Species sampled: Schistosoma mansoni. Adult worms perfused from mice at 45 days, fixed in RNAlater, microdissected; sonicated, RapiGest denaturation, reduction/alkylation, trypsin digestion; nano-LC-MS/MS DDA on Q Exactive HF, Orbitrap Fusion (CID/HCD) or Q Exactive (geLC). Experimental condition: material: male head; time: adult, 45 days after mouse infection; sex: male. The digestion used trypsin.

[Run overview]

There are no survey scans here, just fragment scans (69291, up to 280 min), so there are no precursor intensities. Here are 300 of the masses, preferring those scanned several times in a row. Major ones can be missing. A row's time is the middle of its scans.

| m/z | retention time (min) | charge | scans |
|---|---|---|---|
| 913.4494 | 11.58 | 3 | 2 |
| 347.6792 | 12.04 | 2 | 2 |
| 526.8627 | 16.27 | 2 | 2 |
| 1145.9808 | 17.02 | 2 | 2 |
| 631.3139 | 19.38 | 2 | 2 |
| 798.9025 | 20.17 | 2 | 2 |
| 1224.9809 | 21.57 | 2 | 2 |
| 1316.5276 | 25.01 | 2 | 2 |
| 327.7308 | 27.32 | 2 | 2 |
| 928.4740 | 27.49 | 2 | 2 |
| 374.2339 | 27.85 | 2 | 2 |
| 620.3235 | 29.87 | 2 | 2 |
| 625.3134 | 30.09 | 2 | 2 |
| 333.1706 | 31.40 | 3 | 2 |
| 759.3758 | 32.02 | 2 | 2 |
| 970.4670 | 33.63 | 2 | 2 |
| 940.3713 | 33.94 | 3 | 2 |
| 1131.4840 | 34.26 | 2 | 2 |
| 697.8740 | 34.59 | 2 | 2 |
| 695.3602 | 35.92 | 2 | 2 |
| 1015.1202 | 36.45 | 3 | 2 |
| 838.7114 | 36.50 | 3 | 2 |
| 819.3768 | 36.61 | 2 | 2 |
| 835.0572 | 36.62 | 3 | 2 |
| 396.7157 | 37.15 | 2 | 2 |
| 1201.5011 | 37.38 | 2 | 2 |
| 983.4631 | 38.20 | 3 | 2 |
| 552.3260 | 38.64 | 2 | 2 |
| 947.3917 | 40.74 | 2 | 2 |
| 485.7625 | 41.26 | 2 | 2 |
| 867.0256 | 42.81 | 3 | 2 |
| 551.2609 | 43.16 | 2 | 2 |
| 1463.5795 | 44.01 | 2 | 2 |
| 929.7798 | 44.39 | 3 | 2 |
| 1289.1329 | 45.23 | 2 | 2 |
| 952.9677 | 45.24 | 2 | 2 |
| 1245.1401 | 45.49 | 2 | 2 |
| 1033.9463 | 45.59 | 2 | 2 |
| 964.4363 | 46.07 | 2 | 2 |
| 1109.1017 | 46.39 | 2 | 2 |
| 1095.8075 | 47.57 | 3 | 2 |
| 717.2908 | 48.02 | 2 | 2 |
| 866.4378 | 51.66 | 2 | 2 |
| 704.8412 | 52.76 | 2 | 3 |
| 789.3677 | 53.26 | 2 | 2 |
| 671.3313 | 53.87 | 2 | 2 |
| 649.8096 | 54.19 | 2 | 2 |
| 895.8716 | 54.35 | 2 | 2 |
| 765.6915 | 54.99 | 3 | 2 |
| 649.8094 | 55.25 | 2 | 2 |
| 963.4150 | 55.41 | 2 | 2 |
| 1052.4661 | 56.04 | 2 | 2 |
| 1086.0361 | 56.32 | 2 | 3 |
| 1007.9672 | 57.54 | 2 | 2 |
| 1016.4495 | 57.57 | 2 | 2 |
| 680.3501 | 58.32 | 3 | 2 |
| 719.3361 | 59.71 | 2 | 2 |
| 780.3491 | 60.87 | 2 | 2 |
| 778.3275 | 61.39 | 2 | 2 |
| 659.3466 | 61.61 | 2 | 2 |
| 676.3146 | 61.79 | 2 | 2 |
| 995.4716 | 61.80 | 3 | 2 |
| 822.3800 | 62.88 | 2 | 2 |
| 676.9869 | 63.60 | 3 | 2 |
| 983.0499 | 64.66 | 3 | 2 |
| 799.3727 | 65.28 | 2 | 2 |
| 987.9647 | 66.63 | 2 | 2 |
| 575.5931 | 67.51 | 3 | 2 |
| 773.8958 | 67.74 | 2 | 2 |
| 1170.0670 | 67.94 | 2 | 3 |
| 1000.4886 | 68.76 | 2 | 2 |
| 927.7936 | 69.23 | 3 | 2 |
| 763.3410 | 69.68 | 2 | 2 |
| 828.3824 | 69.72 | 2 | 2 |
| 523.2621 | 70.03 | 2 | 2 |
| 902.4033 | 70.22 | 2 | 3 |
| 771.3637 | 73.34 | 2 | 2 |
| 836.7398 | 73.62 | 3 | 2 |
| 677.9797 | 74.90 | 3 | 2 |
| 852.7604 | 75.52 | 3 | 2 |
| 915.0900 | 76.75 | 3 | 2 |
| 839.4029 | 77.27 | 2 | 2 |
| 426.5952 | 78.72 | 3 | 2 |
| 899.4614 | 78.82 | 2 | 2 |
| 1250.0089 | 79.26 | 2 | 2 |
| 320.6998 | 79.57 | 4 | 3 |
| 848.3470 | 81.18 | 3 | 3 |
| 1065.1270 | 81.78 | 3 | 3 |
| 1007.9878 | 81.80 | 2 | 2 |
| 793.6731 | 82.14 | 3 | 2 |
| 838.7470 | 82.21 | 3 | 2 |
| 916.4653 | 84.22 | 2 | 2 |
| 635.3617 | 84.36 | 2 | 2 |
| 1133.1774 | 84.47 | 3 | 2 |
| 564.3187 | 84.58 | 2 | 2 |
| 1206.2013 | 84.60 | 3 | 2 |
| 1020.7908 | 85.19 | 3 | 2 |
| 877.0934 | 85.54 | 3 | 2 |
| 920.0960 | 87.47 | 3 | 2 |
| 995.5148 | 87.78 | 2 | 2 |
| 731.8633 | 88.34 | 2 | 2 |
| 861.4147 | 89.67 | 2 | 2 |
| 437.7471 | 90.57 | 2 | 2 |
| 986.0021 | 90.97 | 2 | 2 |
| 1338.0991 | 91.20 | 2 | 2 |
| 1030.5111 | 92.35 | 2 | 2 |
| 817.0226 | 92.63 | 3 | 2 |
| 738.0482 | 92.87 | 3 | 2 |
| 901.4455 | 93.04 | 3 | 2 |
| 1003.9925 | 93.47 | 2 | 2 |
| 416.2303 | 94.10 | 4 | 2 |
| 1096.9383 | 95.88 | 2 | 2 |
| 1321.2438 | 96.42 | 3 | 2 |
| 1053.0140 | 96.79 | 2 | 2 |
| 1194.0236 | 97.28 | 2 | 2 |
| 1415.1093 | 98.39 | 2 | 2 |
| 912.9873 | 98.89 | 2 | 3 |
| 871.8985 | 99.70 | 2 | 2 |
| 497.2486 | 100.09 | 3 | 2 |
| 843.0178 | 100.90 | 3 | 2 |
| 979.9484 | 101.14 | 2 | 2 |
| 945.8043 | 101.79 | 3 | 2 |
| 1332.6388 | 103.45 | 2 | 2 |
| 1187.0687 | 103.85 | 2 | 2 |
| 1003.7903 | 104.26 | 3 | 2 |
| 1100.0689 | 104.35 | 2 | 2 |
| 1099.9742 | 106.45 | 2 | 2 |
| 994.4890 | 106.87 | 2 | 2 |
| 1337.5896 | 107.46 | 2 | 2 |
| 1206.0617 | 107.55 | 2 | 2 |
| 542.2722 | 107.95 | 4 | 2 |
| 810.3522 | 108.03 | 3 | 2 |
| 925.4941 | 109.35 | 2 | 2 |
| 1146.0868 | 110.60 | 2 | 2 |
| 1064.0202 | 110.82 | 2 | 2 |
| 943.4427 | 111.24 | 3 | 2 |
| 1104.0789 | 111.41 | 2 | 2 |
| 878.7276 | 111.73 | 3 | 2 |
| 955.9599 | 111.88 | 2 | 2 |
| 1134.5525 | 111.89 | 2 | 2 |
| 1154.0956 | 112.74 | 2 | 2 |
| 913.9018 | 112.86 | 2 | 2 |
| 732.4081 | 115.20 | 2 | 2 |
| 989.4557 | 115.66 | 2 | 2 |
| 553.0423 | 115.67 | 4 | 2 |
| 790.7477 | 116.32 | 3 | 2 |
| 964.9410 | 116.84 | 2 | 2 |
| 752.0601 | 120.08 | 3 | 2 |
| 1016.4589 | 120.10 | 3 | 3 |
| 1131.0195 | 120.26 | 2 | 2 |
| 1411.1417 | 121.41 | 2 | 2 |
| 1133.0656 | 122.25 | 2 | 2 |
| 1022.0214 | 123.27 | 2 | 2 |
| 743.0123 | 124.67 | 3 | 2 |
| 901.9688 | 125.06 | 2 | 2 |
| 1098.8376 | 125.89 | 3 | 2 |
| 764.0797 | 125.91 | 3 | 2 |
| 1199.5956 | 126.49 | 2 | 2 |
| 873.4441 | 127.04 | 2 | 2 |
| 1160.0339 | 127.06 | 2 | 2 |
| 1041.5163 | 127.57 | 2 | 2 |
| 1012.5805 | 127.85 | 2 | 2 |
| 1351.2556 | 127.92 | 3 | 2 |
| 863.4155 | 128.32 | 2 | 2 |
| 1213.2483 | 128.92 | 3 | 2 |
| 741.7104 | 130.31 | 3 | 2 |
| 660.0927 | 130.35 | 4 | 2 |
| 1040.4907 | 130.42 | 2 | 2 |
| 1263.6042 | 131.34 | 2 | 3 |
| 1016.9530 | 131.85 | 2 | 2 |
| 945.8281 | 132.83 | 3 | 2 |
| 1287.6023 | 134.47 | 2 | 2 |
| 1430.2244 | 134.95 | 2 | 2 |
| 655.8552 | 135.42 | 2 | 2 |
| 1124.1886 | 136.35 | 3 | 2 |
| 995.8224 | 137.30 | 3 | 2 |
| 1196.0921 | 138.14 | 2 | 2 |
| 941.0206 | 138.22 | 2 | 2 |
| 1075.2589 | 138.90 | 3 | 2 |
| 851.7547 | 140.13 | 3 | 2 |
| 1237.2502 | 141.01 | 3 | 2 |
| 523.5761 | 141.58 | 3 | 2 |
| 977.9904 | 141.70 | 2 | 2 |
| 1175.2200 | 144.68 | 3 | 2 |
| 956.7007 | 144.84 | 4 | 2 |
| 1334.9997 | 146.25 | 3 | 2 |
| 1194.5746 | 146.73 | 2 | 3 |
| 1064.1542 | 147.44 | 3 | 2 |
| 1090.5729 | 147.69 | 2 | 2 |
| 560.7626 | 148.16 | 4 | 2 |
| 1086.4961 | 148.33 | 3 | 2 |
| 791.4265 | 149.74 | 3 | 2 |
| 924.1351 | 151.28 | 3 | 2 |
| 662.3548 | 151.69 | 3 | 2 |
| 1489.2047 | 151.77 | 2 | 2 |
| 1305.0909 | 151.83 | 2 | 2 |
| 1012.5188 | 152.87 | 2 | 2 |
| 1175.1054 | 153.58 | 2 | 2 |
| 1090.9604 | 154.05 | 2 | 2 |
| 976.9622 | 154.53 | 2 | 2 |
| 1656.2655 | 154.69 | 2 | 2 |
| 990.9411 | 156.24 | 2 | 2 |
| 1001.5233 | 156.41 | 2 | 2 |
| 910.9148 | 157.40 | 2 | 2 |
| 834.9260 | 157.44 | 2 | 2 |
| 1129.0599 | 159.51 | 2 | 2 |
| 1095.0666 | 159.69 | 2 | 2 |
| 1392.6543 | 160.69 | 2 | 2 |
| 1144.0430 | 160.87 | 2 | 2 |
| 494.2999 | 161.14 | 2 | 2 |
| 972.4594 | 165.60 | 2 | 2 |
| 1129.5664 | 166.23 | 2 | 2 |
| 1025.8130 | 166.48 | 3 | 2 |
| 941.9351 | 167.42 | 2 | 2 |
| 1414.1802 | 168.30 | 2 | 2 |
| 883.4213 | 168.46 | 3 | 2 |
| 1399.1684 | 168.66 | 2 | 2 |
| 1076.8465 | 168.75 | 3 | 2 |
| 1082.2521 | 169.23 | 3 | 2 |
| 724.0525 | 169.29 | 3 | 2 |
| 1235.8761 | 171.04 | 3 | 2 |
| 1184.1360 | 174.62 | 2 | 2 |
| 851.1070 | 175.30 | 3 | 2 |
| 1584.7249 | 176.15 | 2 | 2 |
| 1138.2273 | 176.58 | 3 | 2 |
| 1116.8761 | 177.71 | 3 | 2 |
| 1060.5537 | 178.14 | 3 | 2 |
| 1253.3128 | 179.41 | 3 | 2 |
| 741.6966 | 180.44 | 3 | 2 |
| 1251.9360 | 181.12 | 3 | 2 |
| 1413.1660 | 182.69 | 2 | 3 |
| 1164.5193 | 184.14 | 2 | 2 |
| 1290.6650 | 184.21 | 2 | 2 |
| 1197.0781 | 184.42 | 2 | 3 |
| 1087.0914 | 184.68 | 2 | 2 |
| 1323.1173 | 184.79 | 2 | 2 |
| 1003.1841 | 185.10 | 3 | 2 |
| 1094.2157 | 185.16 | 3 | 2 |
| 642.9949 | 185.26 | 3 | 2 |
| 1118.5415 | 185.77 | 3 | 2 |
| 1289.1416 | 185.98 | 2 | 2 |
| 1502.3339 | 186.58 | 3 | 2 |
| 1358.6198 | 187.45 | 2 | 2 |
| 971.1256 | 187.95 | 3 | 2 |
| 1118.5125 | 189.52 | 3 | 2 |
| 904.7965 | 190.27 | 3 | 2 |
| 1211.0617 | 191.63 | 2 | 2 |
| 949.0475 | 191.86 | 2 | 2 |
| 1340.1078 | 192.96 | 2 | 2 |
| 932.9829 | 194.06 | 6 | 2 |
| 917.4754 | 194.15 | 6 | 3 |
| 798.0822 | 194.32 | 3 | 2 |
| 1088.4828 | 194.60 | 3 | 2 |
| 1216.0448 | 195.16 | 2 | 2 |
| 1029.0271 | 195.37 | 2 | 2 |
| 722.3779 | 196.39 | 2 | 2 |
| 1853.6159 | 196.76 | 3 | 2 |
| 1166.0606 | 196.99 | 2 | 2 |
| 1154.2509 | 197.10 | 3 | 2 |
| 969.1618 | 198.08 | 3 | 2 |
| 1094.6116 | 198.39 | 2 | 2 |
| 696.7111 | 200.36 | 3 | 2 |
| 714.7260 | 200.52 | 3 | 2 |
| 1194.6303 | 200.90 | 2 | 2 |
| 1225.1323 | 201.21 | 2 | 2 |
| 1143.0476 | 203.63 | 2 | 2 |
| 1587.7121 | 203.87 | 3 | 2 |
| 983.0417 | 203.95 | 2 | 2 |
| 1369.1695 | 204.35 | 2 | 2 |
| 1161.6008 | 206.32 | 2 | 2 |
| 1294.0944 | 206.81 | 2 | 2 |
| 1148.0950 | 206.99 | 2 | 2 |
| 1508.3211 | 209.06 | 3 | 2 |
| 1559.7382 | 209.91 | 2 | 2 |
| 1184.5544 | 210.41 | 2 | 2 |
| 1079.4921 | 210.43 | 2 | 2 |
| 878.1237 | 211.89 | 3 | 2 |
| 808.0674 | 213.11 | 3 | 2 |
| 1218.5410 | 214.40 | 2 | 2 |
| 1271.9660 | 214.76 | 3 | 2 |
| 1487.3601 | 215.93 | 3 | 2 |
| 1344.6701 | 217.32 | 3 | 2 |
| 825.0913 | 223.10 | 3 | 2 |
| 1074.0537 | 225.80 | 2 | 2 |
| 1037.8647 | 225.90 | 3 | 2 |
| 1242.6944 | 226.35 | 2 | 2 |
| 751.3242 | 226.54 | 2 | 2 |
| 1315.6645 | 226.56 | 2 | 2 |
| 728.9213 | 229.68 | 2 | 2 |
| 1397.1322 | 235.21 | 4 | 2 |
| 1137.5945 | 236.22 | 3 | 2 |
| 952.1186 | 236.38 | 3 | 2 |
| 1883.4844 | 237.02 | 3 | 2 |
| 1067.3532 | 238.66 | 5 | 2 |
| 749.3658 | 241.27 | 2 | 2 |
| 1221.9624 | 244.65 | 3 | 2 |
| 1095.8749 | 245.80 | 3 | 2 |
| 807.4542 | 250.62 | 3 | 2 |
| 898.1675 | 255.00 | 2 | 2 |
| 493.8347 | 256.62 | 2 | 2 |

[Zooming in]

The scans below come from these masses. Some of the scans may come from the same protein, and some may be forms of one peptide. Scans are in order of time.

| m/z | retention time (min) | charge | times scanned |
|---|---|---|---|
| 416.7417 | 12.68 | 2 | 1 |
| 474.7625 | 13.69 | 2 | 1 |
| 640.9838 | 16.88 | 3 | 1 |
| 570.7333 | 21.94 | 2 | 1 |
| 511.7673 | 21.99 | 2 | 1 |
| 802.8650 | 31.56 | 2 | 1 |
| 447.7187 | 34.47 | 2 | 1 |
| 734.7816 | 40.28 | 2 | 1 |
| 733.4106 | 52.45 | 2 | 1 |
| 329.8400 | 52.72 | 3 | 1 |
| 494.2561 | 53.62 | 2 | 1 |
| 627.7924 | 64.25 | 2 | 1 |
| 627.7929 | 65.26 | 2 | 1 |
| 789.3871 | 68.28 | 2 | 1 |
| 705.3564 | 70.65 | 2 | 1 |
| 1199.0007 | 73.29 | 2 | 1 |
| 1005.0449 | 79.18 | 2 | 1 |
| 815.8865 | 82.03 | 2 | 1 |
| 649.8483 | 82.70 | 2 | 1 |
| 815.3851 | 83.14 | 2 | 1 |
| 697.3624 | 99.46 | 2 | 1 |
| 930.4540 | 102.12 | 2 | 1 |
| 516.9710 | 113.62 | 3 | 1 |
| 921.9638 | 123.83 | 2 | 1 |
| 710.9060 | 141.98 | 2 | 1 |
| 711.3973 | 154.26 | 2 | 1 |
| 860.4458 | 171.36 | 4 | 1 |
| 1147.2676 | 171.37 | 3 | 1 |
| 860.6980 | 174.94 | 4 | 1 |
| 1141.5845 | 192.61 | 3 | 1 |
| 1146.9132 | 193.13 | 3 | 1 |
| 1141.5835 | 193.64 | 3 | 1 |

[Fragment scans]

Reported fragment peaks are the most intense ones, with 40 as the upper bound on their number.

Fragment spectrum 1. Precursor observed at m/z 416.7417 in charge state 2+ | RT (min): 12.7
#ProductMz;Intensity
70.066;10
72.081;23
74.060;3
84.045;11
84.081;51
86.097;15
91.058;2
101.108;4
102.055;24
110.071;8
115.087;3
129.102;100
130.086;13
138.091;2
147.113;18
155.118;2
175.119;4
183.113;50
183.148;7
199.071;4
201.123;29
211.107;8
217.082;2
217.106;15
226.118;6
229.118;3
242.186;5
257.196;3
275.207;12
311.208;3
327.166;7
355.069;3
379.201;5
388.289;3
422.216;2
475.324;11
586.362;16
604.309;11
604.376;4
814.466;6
Best match: EVESLKK (90%)
Peak labels:
- 147.113: y_1
- 275.207: y_2
- 388.289: y_3
- 475.324: y_4
- 229.118: b_2
- 129.102: y_1-H2O
- 130.086: y_1-NH3
- 257.196: y_2-H2O
- 211.107: b_2-H2O
- 102.055: a_1
- 201.123: a_2
- 72.081: imm. V
- 84.045: imm. E-H2O
- 84.081: imm. K-NH3
- 86.097: imm. L/I
- 101.108: imm. K

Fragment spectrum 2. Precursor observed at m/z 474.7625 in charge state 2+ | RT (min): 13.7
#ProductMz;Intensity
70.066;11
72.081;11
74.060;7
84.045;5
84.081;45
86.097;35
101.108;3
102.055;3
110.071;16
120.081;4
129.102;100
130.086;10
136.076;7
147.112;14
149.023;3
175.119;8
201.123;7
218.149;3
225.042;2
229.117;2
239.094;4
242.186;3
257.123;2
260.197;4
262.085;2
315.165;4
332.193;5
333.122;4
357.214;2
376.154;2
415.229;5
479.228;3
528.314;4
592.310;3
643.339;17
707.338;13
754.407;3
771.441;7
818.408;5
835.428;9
Best match: LKDIM(ox)NAK (99%)
From: KH domain-containing protein (A0A5K4F190)
Peak labels:
- 147.112: y_1
- 218.149: y_2
- 332.193: y_3
- 479.228: y_4
- 592.310: y_5
- 707.338: y_6
- 835.428: y_7
- 242.186: b_2
- 357.214: b_3
- 129.102: y_1-H2O
- 130.086: y_1-NH3
- 201.123: y_2-NH3
- 315.165: y_3-NH3
- 415.229: y_4-CH4SO
- 528.314: y_5-CH4SO
- 643.339: y_6-CH4SO
- 818.408: y_7-NH3
- 333.122: M(ox)NA internal
- 376.154: DIM(ox) internal
- 84.081: imm. K-NH3
- 86.097: imm. L/I
- 101.108: imm. K

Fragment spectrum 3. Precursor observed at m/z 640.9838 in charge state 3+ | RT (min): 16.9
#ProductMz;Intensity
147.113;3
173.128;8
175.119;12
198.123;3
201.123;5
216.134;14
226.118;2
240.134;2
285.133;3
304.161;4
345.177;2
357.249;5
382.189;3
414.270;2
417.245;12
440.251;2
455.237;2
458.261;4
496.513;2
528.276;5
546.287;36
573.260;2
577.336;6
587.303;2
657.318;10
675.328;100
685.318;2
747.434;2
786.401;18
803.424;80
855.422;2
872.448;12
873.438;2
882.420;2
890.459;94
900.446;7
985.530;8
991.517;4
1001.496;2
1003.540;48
Best match: M(ox)QIGHHTVTSSSIAHGNK (60%)
From: Ornithine transporter 2 (Solute carrier family 25 member 2) (G4LYG3), if the peptide is right
Peak labels:
- 147.113: y_1
- 455.237: y_4
- 900.446: y_9
- 1001.496: y_10

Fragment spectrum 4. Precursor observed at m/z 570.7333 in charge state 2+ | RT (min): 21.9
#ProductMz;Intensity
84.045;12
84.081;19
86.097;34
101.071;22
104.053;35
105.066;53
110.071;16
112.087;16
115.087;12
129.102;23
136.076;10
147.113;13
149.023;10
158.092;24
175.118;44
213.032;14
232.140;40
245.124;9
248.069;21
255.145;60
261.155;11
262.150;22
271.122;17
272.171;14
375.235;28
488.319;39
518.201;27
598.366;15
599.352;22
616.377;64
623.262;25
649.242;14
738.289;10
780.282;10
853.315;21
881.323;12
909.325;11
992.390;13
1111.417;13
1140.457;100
Best match: MRDDMMEGR (99%)
From: Glucose-6-phosphate isomerase (G4VPH5)
Peak labels:
- 175.118: y_1
- 232.140: y_2
- 623.262: y_5
- 738.289: y_6
- 853.315: y_7
- 518.201: b_4
- 649.242: b_5
- 780.282: b_6
- 909.325: b_7
- 158.092: y_1-NH3
- 992.390: y_8-NH3
- 271.122: b_2-NH3
- 881.323: a_7
- 1140.457: precursor
- 84.045: imm. E-H2O
- 104.053: imm. M
- 112.087: imm. R-NH3

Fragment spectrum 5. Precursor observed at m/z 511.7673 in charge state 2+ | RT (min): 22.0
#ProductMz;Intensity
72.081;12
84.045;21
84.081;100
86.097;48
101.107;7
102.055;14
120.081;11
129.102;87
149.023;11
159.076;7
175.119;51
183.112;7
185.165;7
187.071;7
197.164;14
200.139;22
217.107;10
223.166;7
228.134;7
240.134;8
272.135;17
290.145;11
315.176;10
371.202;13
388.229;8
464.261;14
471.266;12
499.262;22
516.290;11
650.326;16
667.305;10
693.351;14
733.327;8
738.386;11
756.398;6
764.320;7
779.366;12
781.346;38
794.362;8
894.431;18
Best match: KINFTEDR (99%)
From: Glucose-6-phosphate isomerase (G4VPH5)
Peak labels:
- 175.119: y_1
- 290.145: y_2
- 667.305: y_5
- 781.346: y_6
- 894.431: y_7
- 272.135: y_2-H2O
- 764.320: y_6-NH3
- 101.107: a_1
- 84.045: imm. E-H2O
- 84.081: imm. K-NH3
- 86.097: imm. L/I
- 102.055: imm. E
- 120.081: imm. F

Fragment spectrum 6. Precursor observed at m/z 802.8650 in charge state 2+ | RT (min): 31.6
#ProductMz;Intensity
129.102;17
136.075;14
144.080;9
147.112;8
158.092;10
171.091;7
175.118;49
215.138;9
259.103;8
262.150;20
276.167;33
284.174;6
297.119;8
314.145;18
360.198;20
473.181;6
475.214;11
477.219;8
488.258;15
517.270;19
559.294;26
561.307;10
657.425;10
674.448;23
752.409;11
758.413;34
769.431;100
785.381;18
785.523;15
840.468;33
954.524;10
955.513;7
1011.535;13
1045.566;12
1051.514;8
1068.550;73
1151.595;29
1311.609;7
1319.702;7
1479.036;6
Best match: SGGGMM(ox)GGNAPLAQGQR (80%) / SGGGM(ox)MGGNAPLAQGQR (15%)
The site of the modification is ambiguous.
From: KH domain-containing protein (A0A5K4F190)
Peak labels, taking the likeliest candidate:
- 175.118: y_1
- 360.198: y_3
- 488.258: y_4
- 559.294: y_5
- 769.431: y_7
- 840.468: y_8
- 954.524: y_9
- 1011.535: y_10
- 1068.550: y_11
- 259.103: b_4
- 158.092: y_1-NH3
- 752.409: y_7-NH3
- 1051.514: y_11-NH3
- 1151.595: y_12-CH4SO
- 473.181: b_6-CH4SO
- 314.145: QGQ internal

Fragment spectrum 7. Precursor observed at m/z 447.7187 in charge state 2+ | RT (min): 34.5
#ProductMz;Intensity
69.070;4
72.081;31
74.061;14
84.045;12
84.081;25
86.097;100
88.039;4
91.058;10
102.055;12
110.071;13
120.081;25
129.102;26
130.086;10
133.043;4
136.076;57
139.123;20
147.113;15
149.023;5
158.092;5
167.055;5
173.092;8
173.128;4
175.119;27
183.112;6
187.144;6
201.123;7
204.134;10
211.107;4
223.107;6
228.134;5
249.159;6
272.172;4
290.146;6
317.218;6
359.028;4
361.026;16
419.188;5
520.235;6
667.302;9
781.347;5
Compared with scan 5, the neutral mass is about 128.10 Da lighter. Recurring here: that scan's y_1, y_2, y_5 and y_6.
Best match: INFTEDR (99%)
From: Glucose-6-phosphate isomerase (G4VPH5)
Peak labels:
- 175.119: y_1
- 290.146: y_2
- 419.188: y_3
- 520.235: y_4
- 667.302: y_5
- 781.347: y_6
- 228.134: b_2
- 158.092: y_1-NH3
- 211.107: b_2-NH3
- 74.061: imm. T
- 84.045: imm. E-H2O
- 86.097: imm. L/I
- 88.039: imm. D
- 102.055: imm. E
- 120.081: imm. F

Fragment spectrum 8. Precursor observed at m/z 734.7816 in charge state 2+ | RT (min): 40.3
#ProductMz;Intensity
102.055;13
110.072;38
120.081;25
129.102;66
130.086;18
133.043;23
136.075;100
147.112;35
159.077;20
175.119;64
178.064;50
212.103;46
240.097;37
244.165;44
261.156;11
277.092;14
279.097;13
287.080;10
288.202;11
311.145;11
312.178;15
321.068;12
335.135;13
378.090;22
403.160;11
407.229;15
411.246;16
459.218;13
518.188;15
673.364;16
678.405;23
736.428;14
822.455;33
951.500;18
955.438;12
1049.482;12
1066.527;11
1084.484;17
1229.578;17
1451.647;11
Best match: C(cam)C(cam)GATSYM(ox)DYPK (90%)
From: Tetraspanin (A0A3Q0KLX7)
Peak labels:
- 147.112: y_1
- 244.165: y_2
- 407.229: y_3
- 321.068: b_2
- 378.090: b_3
- 129.102: y_1-H2O
- 130.086: y_1-NH3
- 133.043: a_1
- 136.075: imm. Y

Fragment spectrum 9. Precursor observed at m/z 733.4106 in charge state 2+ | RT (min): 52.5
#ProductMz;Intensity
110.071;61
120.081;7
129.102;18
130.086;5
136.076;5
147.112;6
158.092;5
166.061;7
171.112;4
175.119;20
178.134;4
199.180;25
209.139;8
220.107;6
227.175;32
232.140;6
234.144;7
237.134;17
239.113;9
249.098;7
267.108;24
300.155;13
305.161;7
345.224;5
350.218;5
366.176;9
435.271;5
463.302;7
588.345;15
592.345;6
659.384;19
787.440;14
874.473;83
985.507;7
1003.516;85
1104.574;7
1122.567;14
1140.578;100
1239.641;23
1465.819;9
Best match: ILVHESQAGSVIGR (99%)
From: KH domain-containing protein (A0A5K4F190)
Peak labels:
- 175.119: y_1
- 232.140: y_2
- 345.224: y_3
- 588.345: y_6
- 659.384: y_7
- 787.440: y_8
- 874.473: y_9
- 1003.516: y_10
- 1140.578: y_11
- 1239.641: y_12
- 227.175: b_2
- 463.302: b_4
- 592.345: b_5
- 158.092: y_1-NH3
- 985.507: y_10-H2O
- 1122.567: y_11-H2O
- 1104.574: b_11-NH3
- 199.180: a_2
- 1465.819: precursor
- 171.112: IG internal
- 209.139: VH-CO internal
- 237.134: VH internal
- 239.113: HE-CO internal
- 249.098: HE-H2O internal
- 267.108: HE internal
- 350.218: LVH internal
- 366.176: VHE internal
- 110.071: imm. H

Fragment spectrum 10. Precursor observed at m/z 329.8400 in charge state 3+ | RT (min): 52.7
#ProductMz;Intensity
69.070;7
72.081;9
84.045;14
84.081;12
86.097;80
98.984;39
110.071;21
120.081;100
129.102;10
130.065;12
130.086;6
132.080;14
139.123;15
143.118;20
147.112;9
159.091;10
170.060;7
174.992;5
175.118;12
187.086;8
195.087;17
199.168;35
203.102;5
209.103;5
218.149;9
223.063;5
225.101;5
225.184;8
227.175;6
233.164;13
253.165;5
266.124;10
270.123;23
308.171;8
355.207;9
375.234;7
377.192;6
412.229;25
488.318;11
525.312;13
Best match: EWFLGHAK (99%)
From: Glucose-6-phosphate isomerase (G4VPH5)
Peak labels:
- 147.112: y_1
- 218.149: y_2
- 355.207: y_3
- 412.229: y_4
- 525.312: y_5
- 129.102: y_1-H2O
- 130.086: y_1-NH3
- 195.087: GH internal
- 209.103: HA internal
- 266.124: GHA internal
- 308.171: LGH internal
- 84.045: imm. E-H2O
- 84.081: imm. K-NH3
- 86.097: imm. L/I
- 110.071: imm. H
- 120.081: imm. F
- 159.091: imm. W

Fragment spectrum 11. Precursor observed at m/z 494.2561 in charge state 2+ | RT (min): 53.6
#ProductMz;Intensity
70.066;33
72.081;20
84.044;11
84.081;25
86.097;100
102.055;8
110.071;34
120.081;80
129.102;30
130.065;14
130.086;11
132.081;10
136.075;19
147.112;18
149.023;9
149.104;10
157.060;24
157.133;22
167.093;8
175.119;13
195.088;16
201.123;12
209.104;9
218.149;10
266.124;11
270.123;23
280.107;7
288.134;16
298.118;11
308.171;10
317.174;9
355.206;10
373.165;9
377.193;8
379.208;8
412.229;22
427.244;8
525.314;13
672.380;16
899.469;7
The same neutral mass as scan 10, in a different charge state. Shared peaks include scan 10's y_1, y_2, y_3, y_4 and y_5.
Best match: EWFLGHAK (99%)
From: Glucose-6-phosphate isomerase (G4VPH5)
Peak labels:
- 147.112: y_1
- 218.149: y_2
- 355.206: y_3
- 412.229: y_4
- 525.314: y_5
- 672.380: y_6
- 129.102: y_1-H2O
- 130.086: y_1-NH3
- 201.123: y_2-NH3
- 298.118: b_2-H2O
- 102.055: a_1
- 288.134: a_2
- 167.093: GH-CO internal
- 195.088: GH internal
- 209.104: HA internal
- 266.124: GHA internal
- 308.171: LGH internal
- 379.208: LGHA internal
- 84.044: imm. E-H2O
- 84.081: imm. K-NH3
- 86.097: imm. L/I
- 110.071: imm. H
- 120.081: imm. F

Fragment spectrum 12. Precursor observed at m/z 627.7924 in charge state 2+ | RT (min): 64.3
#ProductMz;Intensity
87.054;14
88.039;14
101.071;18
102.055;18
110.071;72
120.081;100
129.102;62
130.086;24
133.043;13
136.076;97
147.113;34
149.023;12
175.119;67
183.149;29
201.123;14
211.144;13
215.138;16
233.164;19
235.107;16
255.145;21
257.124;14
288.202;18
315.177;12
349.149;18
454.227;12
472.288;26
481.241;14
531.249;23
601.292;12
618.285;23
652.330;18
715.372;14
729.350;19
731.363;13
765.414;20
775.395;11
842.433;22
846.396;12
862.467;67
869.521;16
Best match: NSFLQVEM(ox)DR (60%)
From: Tetraspanin (A0A3Q0KLX7), if the peptide is right
Peak labels:
- 175.119: y_1
- 349.149: b_3
- 601.292: y_5-CH4SO
- 729.350: y_6-CH4SO
- 842.433: y_7-CH4SO
- 87.054: a_1
- 88.039: imm. D
- 101.071: imm. Q
- 102.055: imm. E
- 120.081: imm. F

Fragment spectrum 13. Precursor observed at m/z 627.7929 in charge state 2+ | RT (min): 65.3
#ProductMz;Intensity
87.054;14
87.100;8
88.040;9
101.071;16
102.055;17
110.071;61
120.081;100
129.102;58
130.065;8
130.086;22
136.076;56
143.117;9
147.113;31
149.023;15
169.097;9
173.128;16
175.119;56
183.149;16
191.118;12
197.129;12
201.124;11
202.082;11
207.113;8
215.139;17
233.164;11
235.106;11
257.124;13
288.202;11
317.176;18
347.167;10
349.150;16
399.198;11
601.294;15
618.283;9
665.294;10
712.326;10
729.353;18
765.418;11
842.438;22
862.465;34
Best match: NSFLQVEM(ox)DR (90%)
From: Tetraspanin (A0A3Q0KLX7)
Peak labels:
- 175.119: y_1
- 665.294: y_5
- 202.082: b_2
- 349.150: b_3
- 601.294: y_5-CH4SO
- 729.353: y_6-CH4SO
- 842.438: y_7-CH4SO
- 87.054: a_1
- 88.040: imm. D
- 101.071: imm. Q
- 102.055: imm. E
- 120.081: imm. F

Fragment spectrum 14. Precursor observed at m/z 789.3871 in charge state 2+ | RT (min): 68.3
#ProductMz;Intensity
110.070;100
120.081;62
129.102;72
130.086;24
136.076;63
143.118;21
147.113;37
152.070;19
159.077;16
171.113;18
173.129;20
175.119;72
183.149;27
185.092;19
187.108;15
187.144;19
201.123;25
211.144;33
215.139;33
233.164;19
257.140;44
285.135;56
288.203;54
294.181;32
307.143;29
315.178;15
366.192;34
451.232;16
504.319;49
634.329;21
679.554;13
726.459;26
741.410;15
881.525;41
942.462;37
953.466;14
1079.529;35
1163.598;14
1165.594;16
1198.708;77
Best match: HFVALSTN(deam)ATEVC(cam)K (40%) / HFVALSTNATEVC(cam)K selected as M+1 (5%)
A deamidated peptide is hard to tell from a heavier isotope of the unmodified one.
From: Glucose-6-phosphate isomerase (G4VPH5), if the peptide is right
Peak labels, taking the likeliest candidate:
- 147.113: y_1
- 307.143: y_2
- 285.135: b_2
- 942.462: b_9
- 129.102: y_1-H2O
- 130.086: y_1-NH3
- 366.192: b_3-H2O
- 257.140: a_2
- 110.070: imm. H
- 120.081: imm. F

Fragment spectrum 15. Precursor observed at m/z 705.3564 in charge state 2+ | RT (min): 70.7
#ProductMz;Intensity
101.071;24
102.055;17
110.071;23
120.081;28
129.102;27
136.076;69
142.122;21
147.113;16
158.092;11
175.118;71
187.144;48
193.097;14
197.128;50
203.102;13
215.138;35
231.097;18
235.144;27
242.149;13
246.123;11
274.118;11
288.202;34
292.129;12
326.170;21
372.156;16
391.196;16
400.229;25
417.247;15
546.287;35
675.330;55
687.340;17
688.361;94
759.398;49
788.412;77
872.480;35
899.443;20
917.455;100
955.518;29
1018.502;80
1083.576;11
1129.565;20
Best match: VYQM(ox)LAPLSTDR (90%)
From: KH domain-containing protein (A0A5K4F190)
Peak labels:
- 175.118: y_1
- 688.361: y_6
- 759.398: y_7
- 872.480: y_8
- 391.196: b_3
- 158.092: y_1-NH3
- 955.518: y_9-CH4SO
- 1083.576: y_10-CH4SO
- 1129.565: y_10-H2O
- 235.144: a_2
- 101.071: imm. Q
- 136.076: imm. Y

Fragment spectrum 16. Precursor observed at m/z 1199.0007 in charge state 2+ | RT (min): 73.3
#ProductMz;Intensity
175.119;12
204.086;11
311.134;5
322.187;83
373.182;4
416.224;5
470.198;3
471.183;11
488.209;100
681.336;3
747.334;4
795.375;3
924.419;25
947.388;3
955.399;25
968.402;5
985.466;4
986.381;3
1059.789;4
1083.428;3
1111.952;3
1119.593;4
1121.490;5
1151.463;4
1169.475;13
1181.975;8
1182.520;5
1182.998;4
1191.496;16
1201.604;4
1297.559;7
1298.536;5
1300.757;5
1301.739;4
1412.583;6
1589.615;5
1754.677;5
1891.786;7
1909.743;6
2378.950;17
Best match: RSEDPERDDEEDENMIDFR (99%)
From: KH domain-containing protein (A0A5K4F190)
Peak labels:
- 175.119: y_1
- 322.187: y_2
- 681.336: y_5
- 795.375: y_6
- 924.419: y_7
- 1297.559: y_10
- 1412.583: y_11
- 955.399: y_15^2+
- 373.182: b_3
- 488.209: b_4
- 1111.952: b_18^2+
- 1151.463: y_9-NH3
- 1891.786: y_15-H2O
- 470.198: b_4-H2O
- 471.183: b_4-NH3
- 968.402: b_8-NH3
- 1083.428: b_9-NH3

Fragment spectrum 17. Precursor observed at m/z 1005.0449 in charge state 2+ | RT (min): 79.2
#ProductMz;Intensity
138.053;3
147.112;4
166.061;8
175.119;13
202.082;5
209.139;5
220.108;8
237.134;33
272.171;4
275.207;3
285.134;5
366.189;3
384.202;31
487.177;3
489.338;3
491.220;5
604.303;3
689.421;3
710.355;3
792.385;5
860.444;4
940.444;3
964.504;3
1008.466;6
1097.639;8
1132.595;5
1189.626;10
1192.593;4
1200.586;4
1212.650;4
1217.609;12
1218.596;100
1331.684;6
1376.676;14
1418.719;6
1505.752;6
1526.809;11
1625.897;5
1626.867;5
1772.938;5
Best match: VHFVSNIDGTHIAETLKK (99%)
From: Glucose-6-phosphate isomerase (G4VPH5)
Peak labels:
- 147.112: y_1
- 275.207: y_2
- 489.338: y_4
- 689.421: y_6
- 1097.639: y_10
- 1212.650: y_11
- 1526.809: y_14
- 1625.897: y_15
- 1772.938: y_16
- 237.134: b_2
- 384.202: b_3
- 604.303: b_11^2+
- 366.189: b_3-H2O
- 209.139: a_2

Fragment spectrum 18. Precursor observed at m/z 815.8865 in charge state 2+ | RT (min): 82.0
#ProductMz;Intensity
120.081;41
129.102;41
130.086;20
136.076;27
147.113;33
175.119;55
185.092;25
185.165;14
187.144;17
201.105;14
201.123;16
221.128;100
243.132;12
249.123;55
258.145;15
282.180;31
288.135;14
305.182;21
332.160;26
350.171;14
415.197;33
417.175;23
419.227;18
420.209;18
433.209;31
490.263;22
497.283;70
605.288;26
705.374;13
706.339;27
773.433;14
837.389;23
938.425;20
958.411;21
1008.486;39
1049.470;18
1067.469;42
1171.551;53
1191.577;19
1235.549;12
Best match: TFTTIETMTN(deam)ANSAK (90%) / TFTTIETMTNAN(deam)SAK (5%)
The site of the modification is ambiguous.
From: Glucose-6-phosphate isomerase (G4VPH5)
Peak labels, taking the likeliest candidate:
- 147.113: y_1
- 305.182: y_3
- 419.227: y_4
- 490.263: y_5
- 605.288: y_6
- 706.339: y_7
- 837.389: y_8
- 938.425: y_9
- 1067.469: y_10
- 249.123: b_2
- 350.171: b_3
- 129.102: y_1-H2O
- 130.086: y_1-NH3
- 201.123: y_2-NH3
- 1049.470: y_10-H2O
- 332.160: b_3-H2O
- 433.209: b_4-H2O
- 221.128: a_2
- 243.132: IE internal
- 120.081: imm. F

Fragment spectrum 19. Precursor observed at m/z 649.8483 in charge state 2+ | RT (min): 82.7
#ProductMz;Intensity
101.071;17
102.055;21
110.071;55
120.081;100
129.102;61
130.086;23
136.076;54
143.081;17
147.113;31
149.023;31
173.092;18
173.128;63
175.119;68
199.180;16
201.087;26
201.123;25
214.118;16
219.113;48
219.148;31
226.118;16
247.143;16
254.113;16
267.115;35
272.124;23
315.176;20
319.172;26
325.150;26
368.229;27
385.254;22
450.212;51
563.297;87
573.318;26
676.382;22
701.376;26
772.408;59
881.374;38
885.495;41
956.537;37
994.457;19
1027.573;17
Best match: EAAAALAQGMPLR (99%)
From: KH domain-containing protein (A0A5K4F190)
Peak labels:
- 175.119: y_1
- 385.254: y_3
- 573.318: y_5
- 701.376: y_6
- 772.408: y_7
- 885.495: y_8
- 956.537: y_9
- 1027.573: y_10
- 201.087: b_2
- 272.124: b_3
- 368.229: y_3-NH3
- 254.113: b_3-H2O
- 325.150: b_4-H2O
- 994.457: b_11-NH3
- 102.055: a_1
- 173.092: a_2
- 214.118: AAA internal
- 101.071: imm. Q

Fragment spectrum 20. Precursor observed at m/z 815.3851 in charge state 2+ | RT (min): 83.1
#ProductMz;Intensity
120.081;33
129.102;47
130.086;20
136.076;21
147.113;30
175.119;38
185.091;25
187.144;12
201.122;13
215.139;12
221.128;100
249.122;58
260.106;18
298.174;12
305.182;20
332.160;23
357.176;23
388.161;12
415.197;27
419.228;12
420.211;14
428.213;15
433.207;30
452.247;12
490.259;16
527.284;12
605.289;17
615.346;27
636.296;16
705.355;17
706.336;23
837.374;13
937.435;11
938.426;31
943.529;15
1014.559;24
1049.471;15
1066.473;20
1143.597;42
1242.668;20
Compared with scan 18, the neutral mass is about 1.00 Da lighter. The peaks in common include that scan's b_2, y_1, y_3, y_4 and y_5. Shifted by that mass: scan 18's y_9 to 937.435, y_10 to 1066.473.
Best match: TFTTIETMTNANSAK (90%)
From: Glucose-6-phosphate isomerase (G4VPH5)
Peak labels:
- 147.113: y_1
- 305.182: y_3
- 419.228: y_4
- 490.259: y_5
- 705.355: y_7
- 937.435: y_9
- 1066.473: y_10
- 249.122: b_2
- 129.102: y_1-H2O
- 130.086: y_1-NH3
- 201.122: y_2-NH3
- 1049.471: y_10-NH3
- 332.160: b_3-H2O
- 433.207: b_4-H2O
- 221.128: a_2
- 187.144: TI-CO internal
- 215.139: TI internal
- 120.081: imm. F

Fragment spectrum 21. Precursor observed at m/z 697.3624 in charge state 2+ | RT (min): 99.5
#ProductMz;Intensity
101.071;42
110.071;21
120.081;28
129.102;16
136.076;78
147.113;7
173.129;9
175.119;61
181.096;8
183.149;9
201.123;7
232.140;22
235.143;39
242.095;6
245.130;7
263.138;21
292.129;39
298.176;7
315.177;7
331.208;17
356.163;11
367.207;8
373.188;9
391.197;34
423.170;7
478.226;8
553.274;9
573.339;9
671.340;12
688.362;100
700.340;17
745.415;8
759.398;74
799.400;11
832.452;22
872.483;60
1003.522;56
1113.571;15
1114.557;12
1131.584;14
Against scan 15, the neutral mass is about 15.99 Da lighter. The peaks in common include scan 15's b_3, y_1, y_6, y_7 and y_8.
Best match: VYQMLAPLSTDR (99%)
From: KH domain-containing protein (A0A5K4F190)
Peak labels:
- 175.119: y_1
- 478.226: y_4
- 688.362: y_6
- 759.398: y_7
- 872.483: y_8
- 1131.584: y_10
- 263.138: b_2
- 391.197: b_3
- 1003.522: b_9
- 671.340: y_6-NH3
- 1113.571: y_10-H2O
- 1114.557: y_10-NH3
- 245.130: b_2-H2O
- 373.188: b_3-H2O
- 235.143: a_2
- 173.129: LS-CO internal
- 201.123: LS internal
- 292.129: YQ internal
- 298.176: PLS internal
- 423.170: YQM internal
- 101.071: imm. Q
- 136.076: imm. Y

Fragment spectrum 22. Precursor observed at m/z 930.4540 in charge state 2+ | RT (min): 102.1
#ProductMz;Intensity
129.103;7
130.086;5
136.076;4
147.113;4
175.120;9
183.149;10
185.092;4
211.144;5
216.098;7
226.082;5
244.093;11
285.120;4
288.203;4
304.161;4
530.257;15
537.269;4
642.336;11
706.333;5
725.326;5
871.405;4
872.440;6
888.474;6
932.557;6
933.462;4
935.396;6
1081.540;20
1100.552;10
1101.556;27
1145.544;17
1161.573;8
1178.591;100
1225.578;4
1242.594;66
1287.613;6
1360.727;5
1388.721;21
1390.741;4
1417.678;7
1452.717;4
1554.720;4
Best match: no reliable match

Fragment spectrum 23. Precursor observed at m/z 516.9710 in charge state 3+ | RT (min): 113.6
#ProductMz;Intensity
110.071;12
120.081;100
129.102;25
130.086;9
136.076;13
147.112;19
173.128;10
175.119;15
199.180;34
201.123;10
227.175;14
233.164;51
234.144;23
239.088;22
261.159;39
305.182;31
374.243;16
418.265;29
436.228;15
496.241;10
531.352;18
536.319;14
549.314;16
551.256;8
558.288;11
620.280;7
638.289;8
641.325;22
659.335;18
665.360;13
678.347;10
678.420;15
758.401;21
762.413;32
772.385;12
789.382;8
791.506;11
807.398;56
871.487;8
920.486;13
Best match: KVNSETVLFIIASK (99%)
From: Glucose-6-phosphate isomerase (G4VPH5)
Peak labels:
- 147.112: y_1
- 234.144: y_2
- 305.182: y_3
- 418.265: y_4
- 531.352: y_5
- 678.420: y_6
- 791.506: y_7
- 558.288: b_5
- 659.335: b_6
- 758.401: b_7
- 871.487: b_8
- 129.102: y_1-H2O
- 130.086: y_1-NH3
- 201.123: y_4-NH3^2+
- 641.325: b_6-H2O
- 199.180: II-CO internal
- 227.175: II internal
- 233.164: LF-CO internal
- 261.159: LF internal
- 374.243: LFI internal
- 120.081: imm. F
Further peaks fit a co-eluting peptide: HGLQDSFPETFLR (3+, m/z 516.26): y_1 175.119, b_4 436.228, y_4 536.319, b_5 551.256, b_6 638.289, y_5 665.360, y_6 762.413

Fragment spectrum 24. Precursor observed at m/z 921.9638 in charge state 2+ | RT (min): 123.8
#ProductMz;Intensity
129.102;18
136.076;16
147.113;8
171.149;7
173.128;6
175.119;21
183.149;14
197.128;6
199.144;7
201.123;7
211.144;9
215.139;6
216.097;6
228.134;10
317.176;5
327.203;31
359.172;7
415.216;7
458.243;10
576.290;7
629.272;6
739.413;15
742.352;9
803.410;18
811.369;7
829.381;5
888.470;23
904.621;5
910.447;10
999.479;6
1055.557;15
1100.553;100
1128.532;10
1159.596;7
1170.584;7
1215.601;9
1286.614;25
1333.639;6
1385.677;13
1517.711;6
Best match: VVQMVADPDNVVQC(cam)LR (99%)
From: KH domain-containing protein (A0A5K4F190)
Peak labels:
- 175.119: y_1
- 576.290: y_4
- 888.470: y_7
- 1100.553: y_9
- 1286.614: y_11
- 1385.677: y_12
- 199.144: b_2
- 327.203: b_3
- 458.243: b_4
- 171.149: a_2
- 228.134: VQ internal
- 359.172: VQM internal
Further peaks fit a co-eluting peptide: AYHEQLSVAEITNAC(cam)FEPANQM(ox)VK (3+, m/z 922.77): y_1 147.113, b_6 742.352, y_7 803.410, b_7 829.381, b_10 1128.532

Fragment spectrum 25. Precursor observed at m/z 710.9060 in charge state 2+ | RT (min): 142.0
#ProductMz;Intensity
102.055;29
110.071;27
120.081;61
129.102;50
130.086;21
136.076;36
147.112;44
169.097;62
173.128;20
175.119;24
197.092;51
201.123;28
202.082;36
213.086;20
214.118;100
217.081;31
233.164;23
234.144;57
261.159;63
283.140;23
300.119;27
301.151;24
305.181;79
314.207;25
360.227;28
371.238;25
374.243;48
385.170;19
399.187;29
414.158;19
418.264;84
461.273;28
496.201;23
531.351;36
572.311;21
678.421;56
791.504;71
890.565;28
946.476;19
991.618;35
Against scan 23, this peptide measures about 128.09 Da lighter. Recurring here: that scan's y_1, y_2, y_3, y_4, y_5, y_6 and y_7.
Best match: VNSETVLFIIASK (99%)
From: Glucose-6-phosphate isomerase (G4VPH5)
Peak labels:
- 147.112: y_1
- 234.144: y_2
- 305.181: y_3
- 418.264: y_4
- 531.351: y_5
- 678.421: y_6
- 791.504: y_7
- 890.565: y_8
- 991.618: y_9
- 214.118: b_2
- 301.151: b_3
- 129.102: y_1-H2O
- 130.086: y_1-NH3
- 197.092: b_2-NH3
- 283.140: b_3-H2O
- 173.128: TV-CO internal
- 201.123: TV internal
- 202.082: NS internal
- 217.081: SE internal
- 233.164: LF-CO internal
- 261.159: LF internal
- 314.207: TVL internal
- 360.227: VLF internal
- 374.243: LFI internal
- 461.273: TVLF internal
- 102.055: imm. E
- 120.081: imm. F

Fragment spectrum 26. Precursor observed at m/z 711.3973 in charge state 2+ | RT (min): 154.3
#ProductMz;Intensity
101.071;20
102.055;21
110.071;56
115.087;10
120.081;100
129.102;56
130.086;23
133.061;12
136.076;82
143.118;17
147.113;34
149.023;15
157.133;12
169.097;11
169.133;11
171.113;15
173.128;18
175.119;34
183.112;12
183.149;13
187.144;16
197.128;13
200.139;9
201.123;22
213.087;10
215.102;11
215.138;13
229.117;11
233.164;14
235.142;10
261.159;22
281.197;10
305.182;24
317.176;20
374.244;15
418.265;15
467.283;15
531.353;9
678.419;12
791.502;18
Relative to scan 25, the neutral mass is about 0.98 Da heavier. The peaks in common include scan 25's y_1, y_3, y_4, y_5, y_6 and y_7. Moved by the same mass: scan 25's b_2 to 215.102.
Best match: VN(deam)SETVLFIIASK (99%)
From: Glucose-6-phosphate isomerase (G4VPH5)
Peak labels:
- 147.113: y_1
- 305.182: y_3
- 418.265: y_4
- 531.353: y_5
- 678.419: y_6
- 791.502: y_7
- 215.102: b_2
- 129.102: y_1-H2O
- 130.086: y_1-NH3
- 374.244: LFI internal
- 102.055: imm. E
- 120.081: imm. F

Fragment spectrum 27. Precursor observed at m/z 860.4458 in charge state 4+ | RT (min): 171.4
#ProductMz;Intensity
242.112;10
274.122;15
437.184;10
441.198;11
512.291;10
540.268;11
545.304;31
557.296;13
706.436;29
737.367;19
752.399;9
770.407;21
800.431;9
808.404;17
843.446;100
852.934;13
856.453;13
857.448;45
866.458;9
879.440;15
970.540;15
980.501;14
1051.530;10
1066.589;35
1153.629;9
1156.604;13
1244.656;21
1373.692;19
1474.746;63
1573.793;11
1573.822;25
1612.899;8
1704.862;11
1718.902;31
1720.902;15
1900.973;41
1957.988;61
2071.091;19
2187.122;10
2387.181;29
Best match: (pyro)-QITDVVNIGIGGSDLGPVM(ox)VTEC(cam)LKPYASHIR (85%)
From: Glucose-6-phosphate isomerase (G4VPH5)
Peak labels:
- 512.291: y_4
- 843.446: y_7
- 1244.656: y_10
- 1373.692: y_11
- 1474.746: y_12
- 1573.822: y_13
- 441.198: b_4
- 540.268: b_5
- 866.458: b_8
- 1718.902: b_18

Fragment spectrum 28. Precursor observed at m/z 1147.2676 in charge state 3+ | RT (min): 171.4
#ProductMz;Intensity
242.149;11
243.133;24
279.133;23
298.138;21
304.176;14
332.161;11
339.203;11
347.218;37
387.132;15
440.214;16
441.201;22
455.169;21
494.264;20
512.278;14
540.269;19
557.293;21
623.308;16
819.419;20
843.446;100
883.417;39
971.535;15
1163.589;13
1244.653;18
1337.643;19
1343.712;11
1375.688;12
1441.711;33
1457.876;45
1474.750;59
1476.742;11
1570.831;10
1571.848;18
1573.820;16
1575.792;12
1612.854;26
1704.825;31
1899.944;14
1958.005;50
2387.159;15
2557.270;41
Against scan 27, the neutral mass is about 1.03 Da heavier. Shared peaks include scan 27's y_7, y_10, y_12 and y_13.
Best match: QITDVVNIGIGGSDLGPVMVTEC(cam)LKPYASHIR (90%)
From: Glucose-6-phosphate isomerase (G4VPH5)
Peak labels:
- 843.446: y_7
- 971.535: y_8
- 1244.653: y_10
- 1474.750: y_12
- 1573.820: y_13
- 1704.825: y_14
- 1958.005: y_17
- 2387.159: y_22
- 2557.270: y_24
- 242.149: b_2
- 557.293: b_5
- 440.214: b_4-H2O
- 441.201: b_4-NH3
- 540.269: b_5-NH3
- 332.161: MVT internal

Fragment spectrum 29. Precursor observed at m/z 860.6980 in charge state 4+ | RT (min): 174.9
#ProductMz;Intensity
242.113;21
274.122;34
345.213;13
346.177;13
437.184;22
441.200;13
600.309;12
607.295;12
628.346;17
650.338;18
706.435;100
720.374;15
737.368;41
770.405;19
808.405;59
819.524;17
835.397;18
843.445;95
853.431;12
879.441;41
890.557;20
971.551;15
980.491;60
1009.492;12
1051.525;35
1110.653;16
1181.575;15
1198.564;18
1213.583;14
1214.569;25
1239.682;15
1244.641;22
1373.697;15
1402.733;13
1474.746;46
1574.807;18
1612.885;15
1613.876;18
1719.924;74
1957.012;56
The same neutral mass as scan 28, at another charge, but 4 min later. The peaks in common include that scan's y_7, y_8, y_10 and y_12.
Best match: QITDVVNIGIGGSDLGPVMVTEC(cam)LKPYASHIR (60%)
From: Glucose-6-phosphate isomerase (G4VPH5), if the peptide is right
Peak labels:
- 843.445: y_7
- 971.551: y_8
- 1244.641: y_10
- 1373.697: y_11
- 1474.746: y_12
- 770.405: b_7
- 1051.525: b_30^3+
- 441.200: b_4-NH3

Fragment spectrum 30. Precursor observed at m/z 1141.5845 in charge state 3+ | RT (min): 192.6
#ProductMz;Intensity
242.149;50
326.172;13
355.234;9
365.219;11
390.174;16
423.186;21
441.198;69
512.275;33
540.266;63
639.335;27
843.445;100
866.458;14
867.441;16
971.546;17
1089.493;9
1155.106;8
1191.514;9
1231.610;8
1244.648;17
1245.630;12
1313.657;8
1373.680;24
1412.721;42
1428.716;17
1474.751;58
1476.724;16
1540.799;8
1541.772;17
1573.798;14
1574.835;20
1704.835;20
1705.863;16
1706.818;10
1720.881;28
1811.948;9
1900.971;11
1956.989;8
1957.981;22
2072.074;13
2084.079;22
Relative to scan 27, the neutral mass is about 16.02 Da lighter. Recurring here: scan 27's b_4, b_5, b_8, y_7, y_10, y_11, y_12 and y_13.
Best match: (pyro)-QITDVVNIGIGGSDLGPVMVTEC(cam)LKPYASHIR (90%)
From: Glucose-6-phosphate isomerase (G4VPH5)
Peak labels:
- 843.445: y_7
- 971.546: y_8
- 1244.648: y_10
- 1373.680: y_11
- 1474.751: y_12
- 1573.798: y_13
- 1704.835: y_14
- 1900.971: y_16
- 1957.981: y_17
- 326.172: b_3
- 441.198: b_4
- 540.266: b_5
- 639.335: b_6
- 866.458: b_8
- 1540.799: y_29-NH3^2+
- 423.186: b_4-H2O

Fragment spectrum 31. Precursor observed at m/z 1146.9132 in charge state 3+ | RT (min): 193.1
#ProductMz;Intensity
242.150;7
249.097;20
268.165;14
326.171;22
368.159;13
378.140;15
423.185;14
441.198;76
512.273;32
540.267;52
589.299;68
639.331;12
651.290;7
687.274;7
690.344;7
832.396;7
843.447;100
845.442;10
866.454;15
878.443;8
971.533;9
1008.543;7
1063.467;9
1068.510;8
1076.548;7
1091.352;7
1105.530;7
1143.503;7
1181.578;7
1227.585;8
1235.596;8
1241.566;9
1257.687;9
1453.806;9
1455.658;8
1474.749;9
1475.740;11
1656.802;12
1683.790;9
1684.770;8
The same neutral mass as scan 27, at another charge, but 22 min later. Recurring here: scan 27's b_4, b_5, b_8, y_7 and y_12.
Best match: (pyro)-QITDVVNIGIGGSDLGPVM(ox)VTEC(cam)LKPYASHIR (90%)
From: Glucose-6-phosphate isomerase (G4VPH5)
Peak labels:
- 843.447: y_7
- 971.533: y_8
- 1474.749: y_12
- 326.171: b_3
- 441.198: b_4
- 540.267: b_5
- 639.331: b_6
- 866.454: b_8
- 423.185: b_4-H2O
- 512.273: a_5
- 268.165: LGP internal
- 1475.740: y_12 iso1

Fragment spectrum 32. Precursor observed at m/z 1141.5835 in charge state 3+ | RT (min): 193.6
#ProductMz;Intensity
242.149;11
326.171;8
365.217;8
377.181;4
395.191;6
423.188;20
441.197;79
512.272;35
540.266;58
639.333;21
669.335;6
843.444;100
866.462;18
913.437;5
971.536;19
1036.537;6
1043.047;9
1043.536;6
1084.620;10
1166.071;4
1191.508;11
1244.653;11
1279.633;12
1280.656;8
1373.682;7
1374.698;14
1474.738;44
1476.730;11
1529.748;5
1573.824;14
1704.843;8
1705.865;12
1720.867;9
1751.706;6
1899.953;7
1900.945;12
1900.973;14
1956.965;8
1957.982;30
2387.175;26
The same precursor as scan 30. Recurring here: scan 30's y_8, y_10, y_11, y_12, y_13, y_14, y_16 and y_17.
Best match: (pyro)-QITDVVNIGIGGSDLGPVMVTEC(cam)LKPYASHIR (99%)
From: Glucose-6-phosphate isomerase (G4VPH5)
Peak labels:
- 843.444: y_7
- 971.536: y_8
- 1084.620: y_9
- 1244.653: y_10
- 1373.682: y_11
- 1474.738: y_12
- 1573.824: y_13
- 1704.843: y_14
- 1900.973: y_16
- 1957.982: y_17
- 2387.175: y_22
- 326.171: b_3
- 441.197: b_4
- 540.266: b_5
- 639.333: b_6
- 866.462: b_8
- 423.188: b_4-H2O
- 512.272: a_5
- 669.335: PYASHI internal

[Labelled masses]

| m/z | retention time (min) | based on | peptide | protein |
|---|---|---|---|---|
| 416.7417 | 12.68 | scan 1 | EVESLKK | - |
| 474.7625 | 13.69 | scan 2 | LKDIM(ox)NAK | KH domain-containing protein (A0A5K4F190) |
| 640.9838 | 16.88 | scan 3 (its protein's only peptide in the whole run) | M(ox)QIGHHTVTSSSIAHGNK (uncertain) | Ornithine transporter 2 (Solute carrier family 25 member 2) (G4LYG3), if the peptide is right (rests on one peptide) |
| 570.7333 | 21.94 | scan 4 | MRDDMMEGR | Glucose-6-phosphate isomerase (G4VPH5) |
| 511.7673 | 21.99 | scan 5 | KINFTEDR | Glucose-6-phosphate isomerase (G4VPH5) |
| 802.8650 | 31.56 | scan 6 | SGGGMM(ox)GGNAPLAQGQR (site uncertain) | KH domain-containing protein (A0A5K4F190) |
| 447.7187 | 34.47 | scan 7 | INFTEDR | Glucose-6-phosphate isomerase (G4VPH5) |
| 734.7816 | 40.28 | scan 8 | C(cam)C(cam)GATSYM(ox)DYPK | Tetraspanin (A0A3Q0KLX7) |
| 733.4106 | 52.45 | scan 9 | ILVHESQAGSVIGR | KH domain-containing protein (A0A5K4F190) |
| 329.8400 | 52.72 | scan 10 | EWFLGHAK | Glucose-6-phosphate isomerase (G4VPH5) |
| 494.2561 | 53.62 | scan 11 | EWFLGHAK | Glucose-6-phosphate isomerase (G4VPH5) |
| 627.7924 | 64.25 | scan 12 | NSFLQVEM(ox)DR (uncertain) | Tetraspanin (A0A3Q0KLX7), if the peptide is right |
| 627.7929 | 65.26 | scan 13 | NSFLQVEM(ox)DR | Tetraspanin (A0A3Q0KLX7) |
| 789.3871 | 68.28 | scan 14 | HFVALSTN(deam)ATEVC(cam)K (only a guess) | Glucose-6-phosphate isomerase (G4VPH5), if the peptide is right |
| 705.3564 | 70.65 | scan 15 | VYQM(ox)LAPLSTDR | KH domain-containing protein (A0A5K4F190) |
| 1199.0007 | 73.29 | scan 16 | RSEDPERDDEEDENMIDFR | KH domain-containing protein (A0A5K4F190) |
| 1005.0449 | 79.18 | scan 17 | VHFVSNIDGTHIAETLKK | Glucose-6-phosphate isomerase (G4VPH5) |
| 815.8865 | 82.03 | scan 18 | TFTTIETMTN(deam)ANSAK (site uncertain) | Glucose-6-phosphate isomerase (G4VPH5) |
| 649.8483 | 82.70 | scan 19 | EAAAALAQGMPLR | KH domain-containing protein (A0A5K4F190) |
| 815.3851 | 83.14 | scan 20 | TFTTIETMTNANSAK | Glucose-6-phosphate isomerase (G4VPH5) |
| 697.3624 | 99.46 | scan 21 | VYQMLAPLSTDR | KH domain-containing protein (A0A5K4F190) |
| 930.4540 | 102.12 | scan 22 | unlabelled | - |
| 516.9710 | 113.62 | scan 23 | KVNSETVLFIIASK | Glucose-6-phosphate isomerase (G4VPH5) |
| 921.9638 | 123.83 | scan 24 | VVQMVADPDNVVQC(cam)LR | KH domain-containing protein (A0A5K4F190) |
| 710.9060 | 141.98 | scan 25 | VNSETVLFIIASK | Glucose-6-phosphate isomerase (G4VPH5) |
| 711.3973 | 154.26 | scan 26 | VN(deam)SETVLFIIASK | Glucose-6-phosphate isomerase (G4VPH5) |
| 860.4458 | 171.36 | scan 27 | (pyro)-QITDVVNIGIGGSDLGPVM(ox)VTEC(cam)LKPYASHIR | Glucose-6-phosphate isomerase (G4VPH5) |
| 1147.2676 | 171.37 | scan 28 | QITDVVNIGIGGSDLGPVMVTEC(cam)LKPYASHIR | Glucose-6-phosphate isomerase (G4VPH5) |
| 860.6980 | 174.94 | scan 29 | QITDVVNIGIGGSDLGPVMVTEC(cam)LKPYASHIR (uncertain) | Glucose-6-phosphate isomerase (G4VPH5), if the peptide is right |
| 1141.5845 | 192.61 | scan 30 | (pyro)-QITDVVNIGIGGSDLGPVMVTEC(cam)LKPYASHIR | Glucose-6-phosphate isomerase (G4VPH5) |
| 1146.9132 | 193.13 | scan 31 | (pyro)-QITDVVNIGIGGSDLGPVM(ox)VTEC(cam)LKPYASHIR | Glucose-6-phosphate isomerase (G4VPH5) |
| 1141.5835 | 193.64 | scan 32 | (pyro)-QITDVVNIGIGGSDLGPVMVTEC(cam)LKPYASHIR | Glucose-6-phosphate isomerase (G4VPH5) |

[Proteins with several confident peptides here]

- Scans 2, 6, 9, 15, 16, 19, 21 and 24: 7 peptides of KH domain-containing protein (A0A5K4F190). These scans cover residues 92-99, 118-150, 169-196, 234-246 and 307-323 of its 453 residues.
- Scans 4, 5, 7, 10, 11, 17, 18, 20, 23, 25, 26, 27, 28, 30, 31 and 32: 9 peptides of Glucose-6-phosphate isomerase (G4VPH5). These scans cover residues 72-88 and 140-225 of its 545 residues. Scans 14 and 29 may belong here too.
- Scans 8 and 13: 2 peptides of Tetraspanin (A0A3Q0KLX7). These scans cover residues 129-138 and 145-156 of its 224 residues. Scan 12 may belong here too.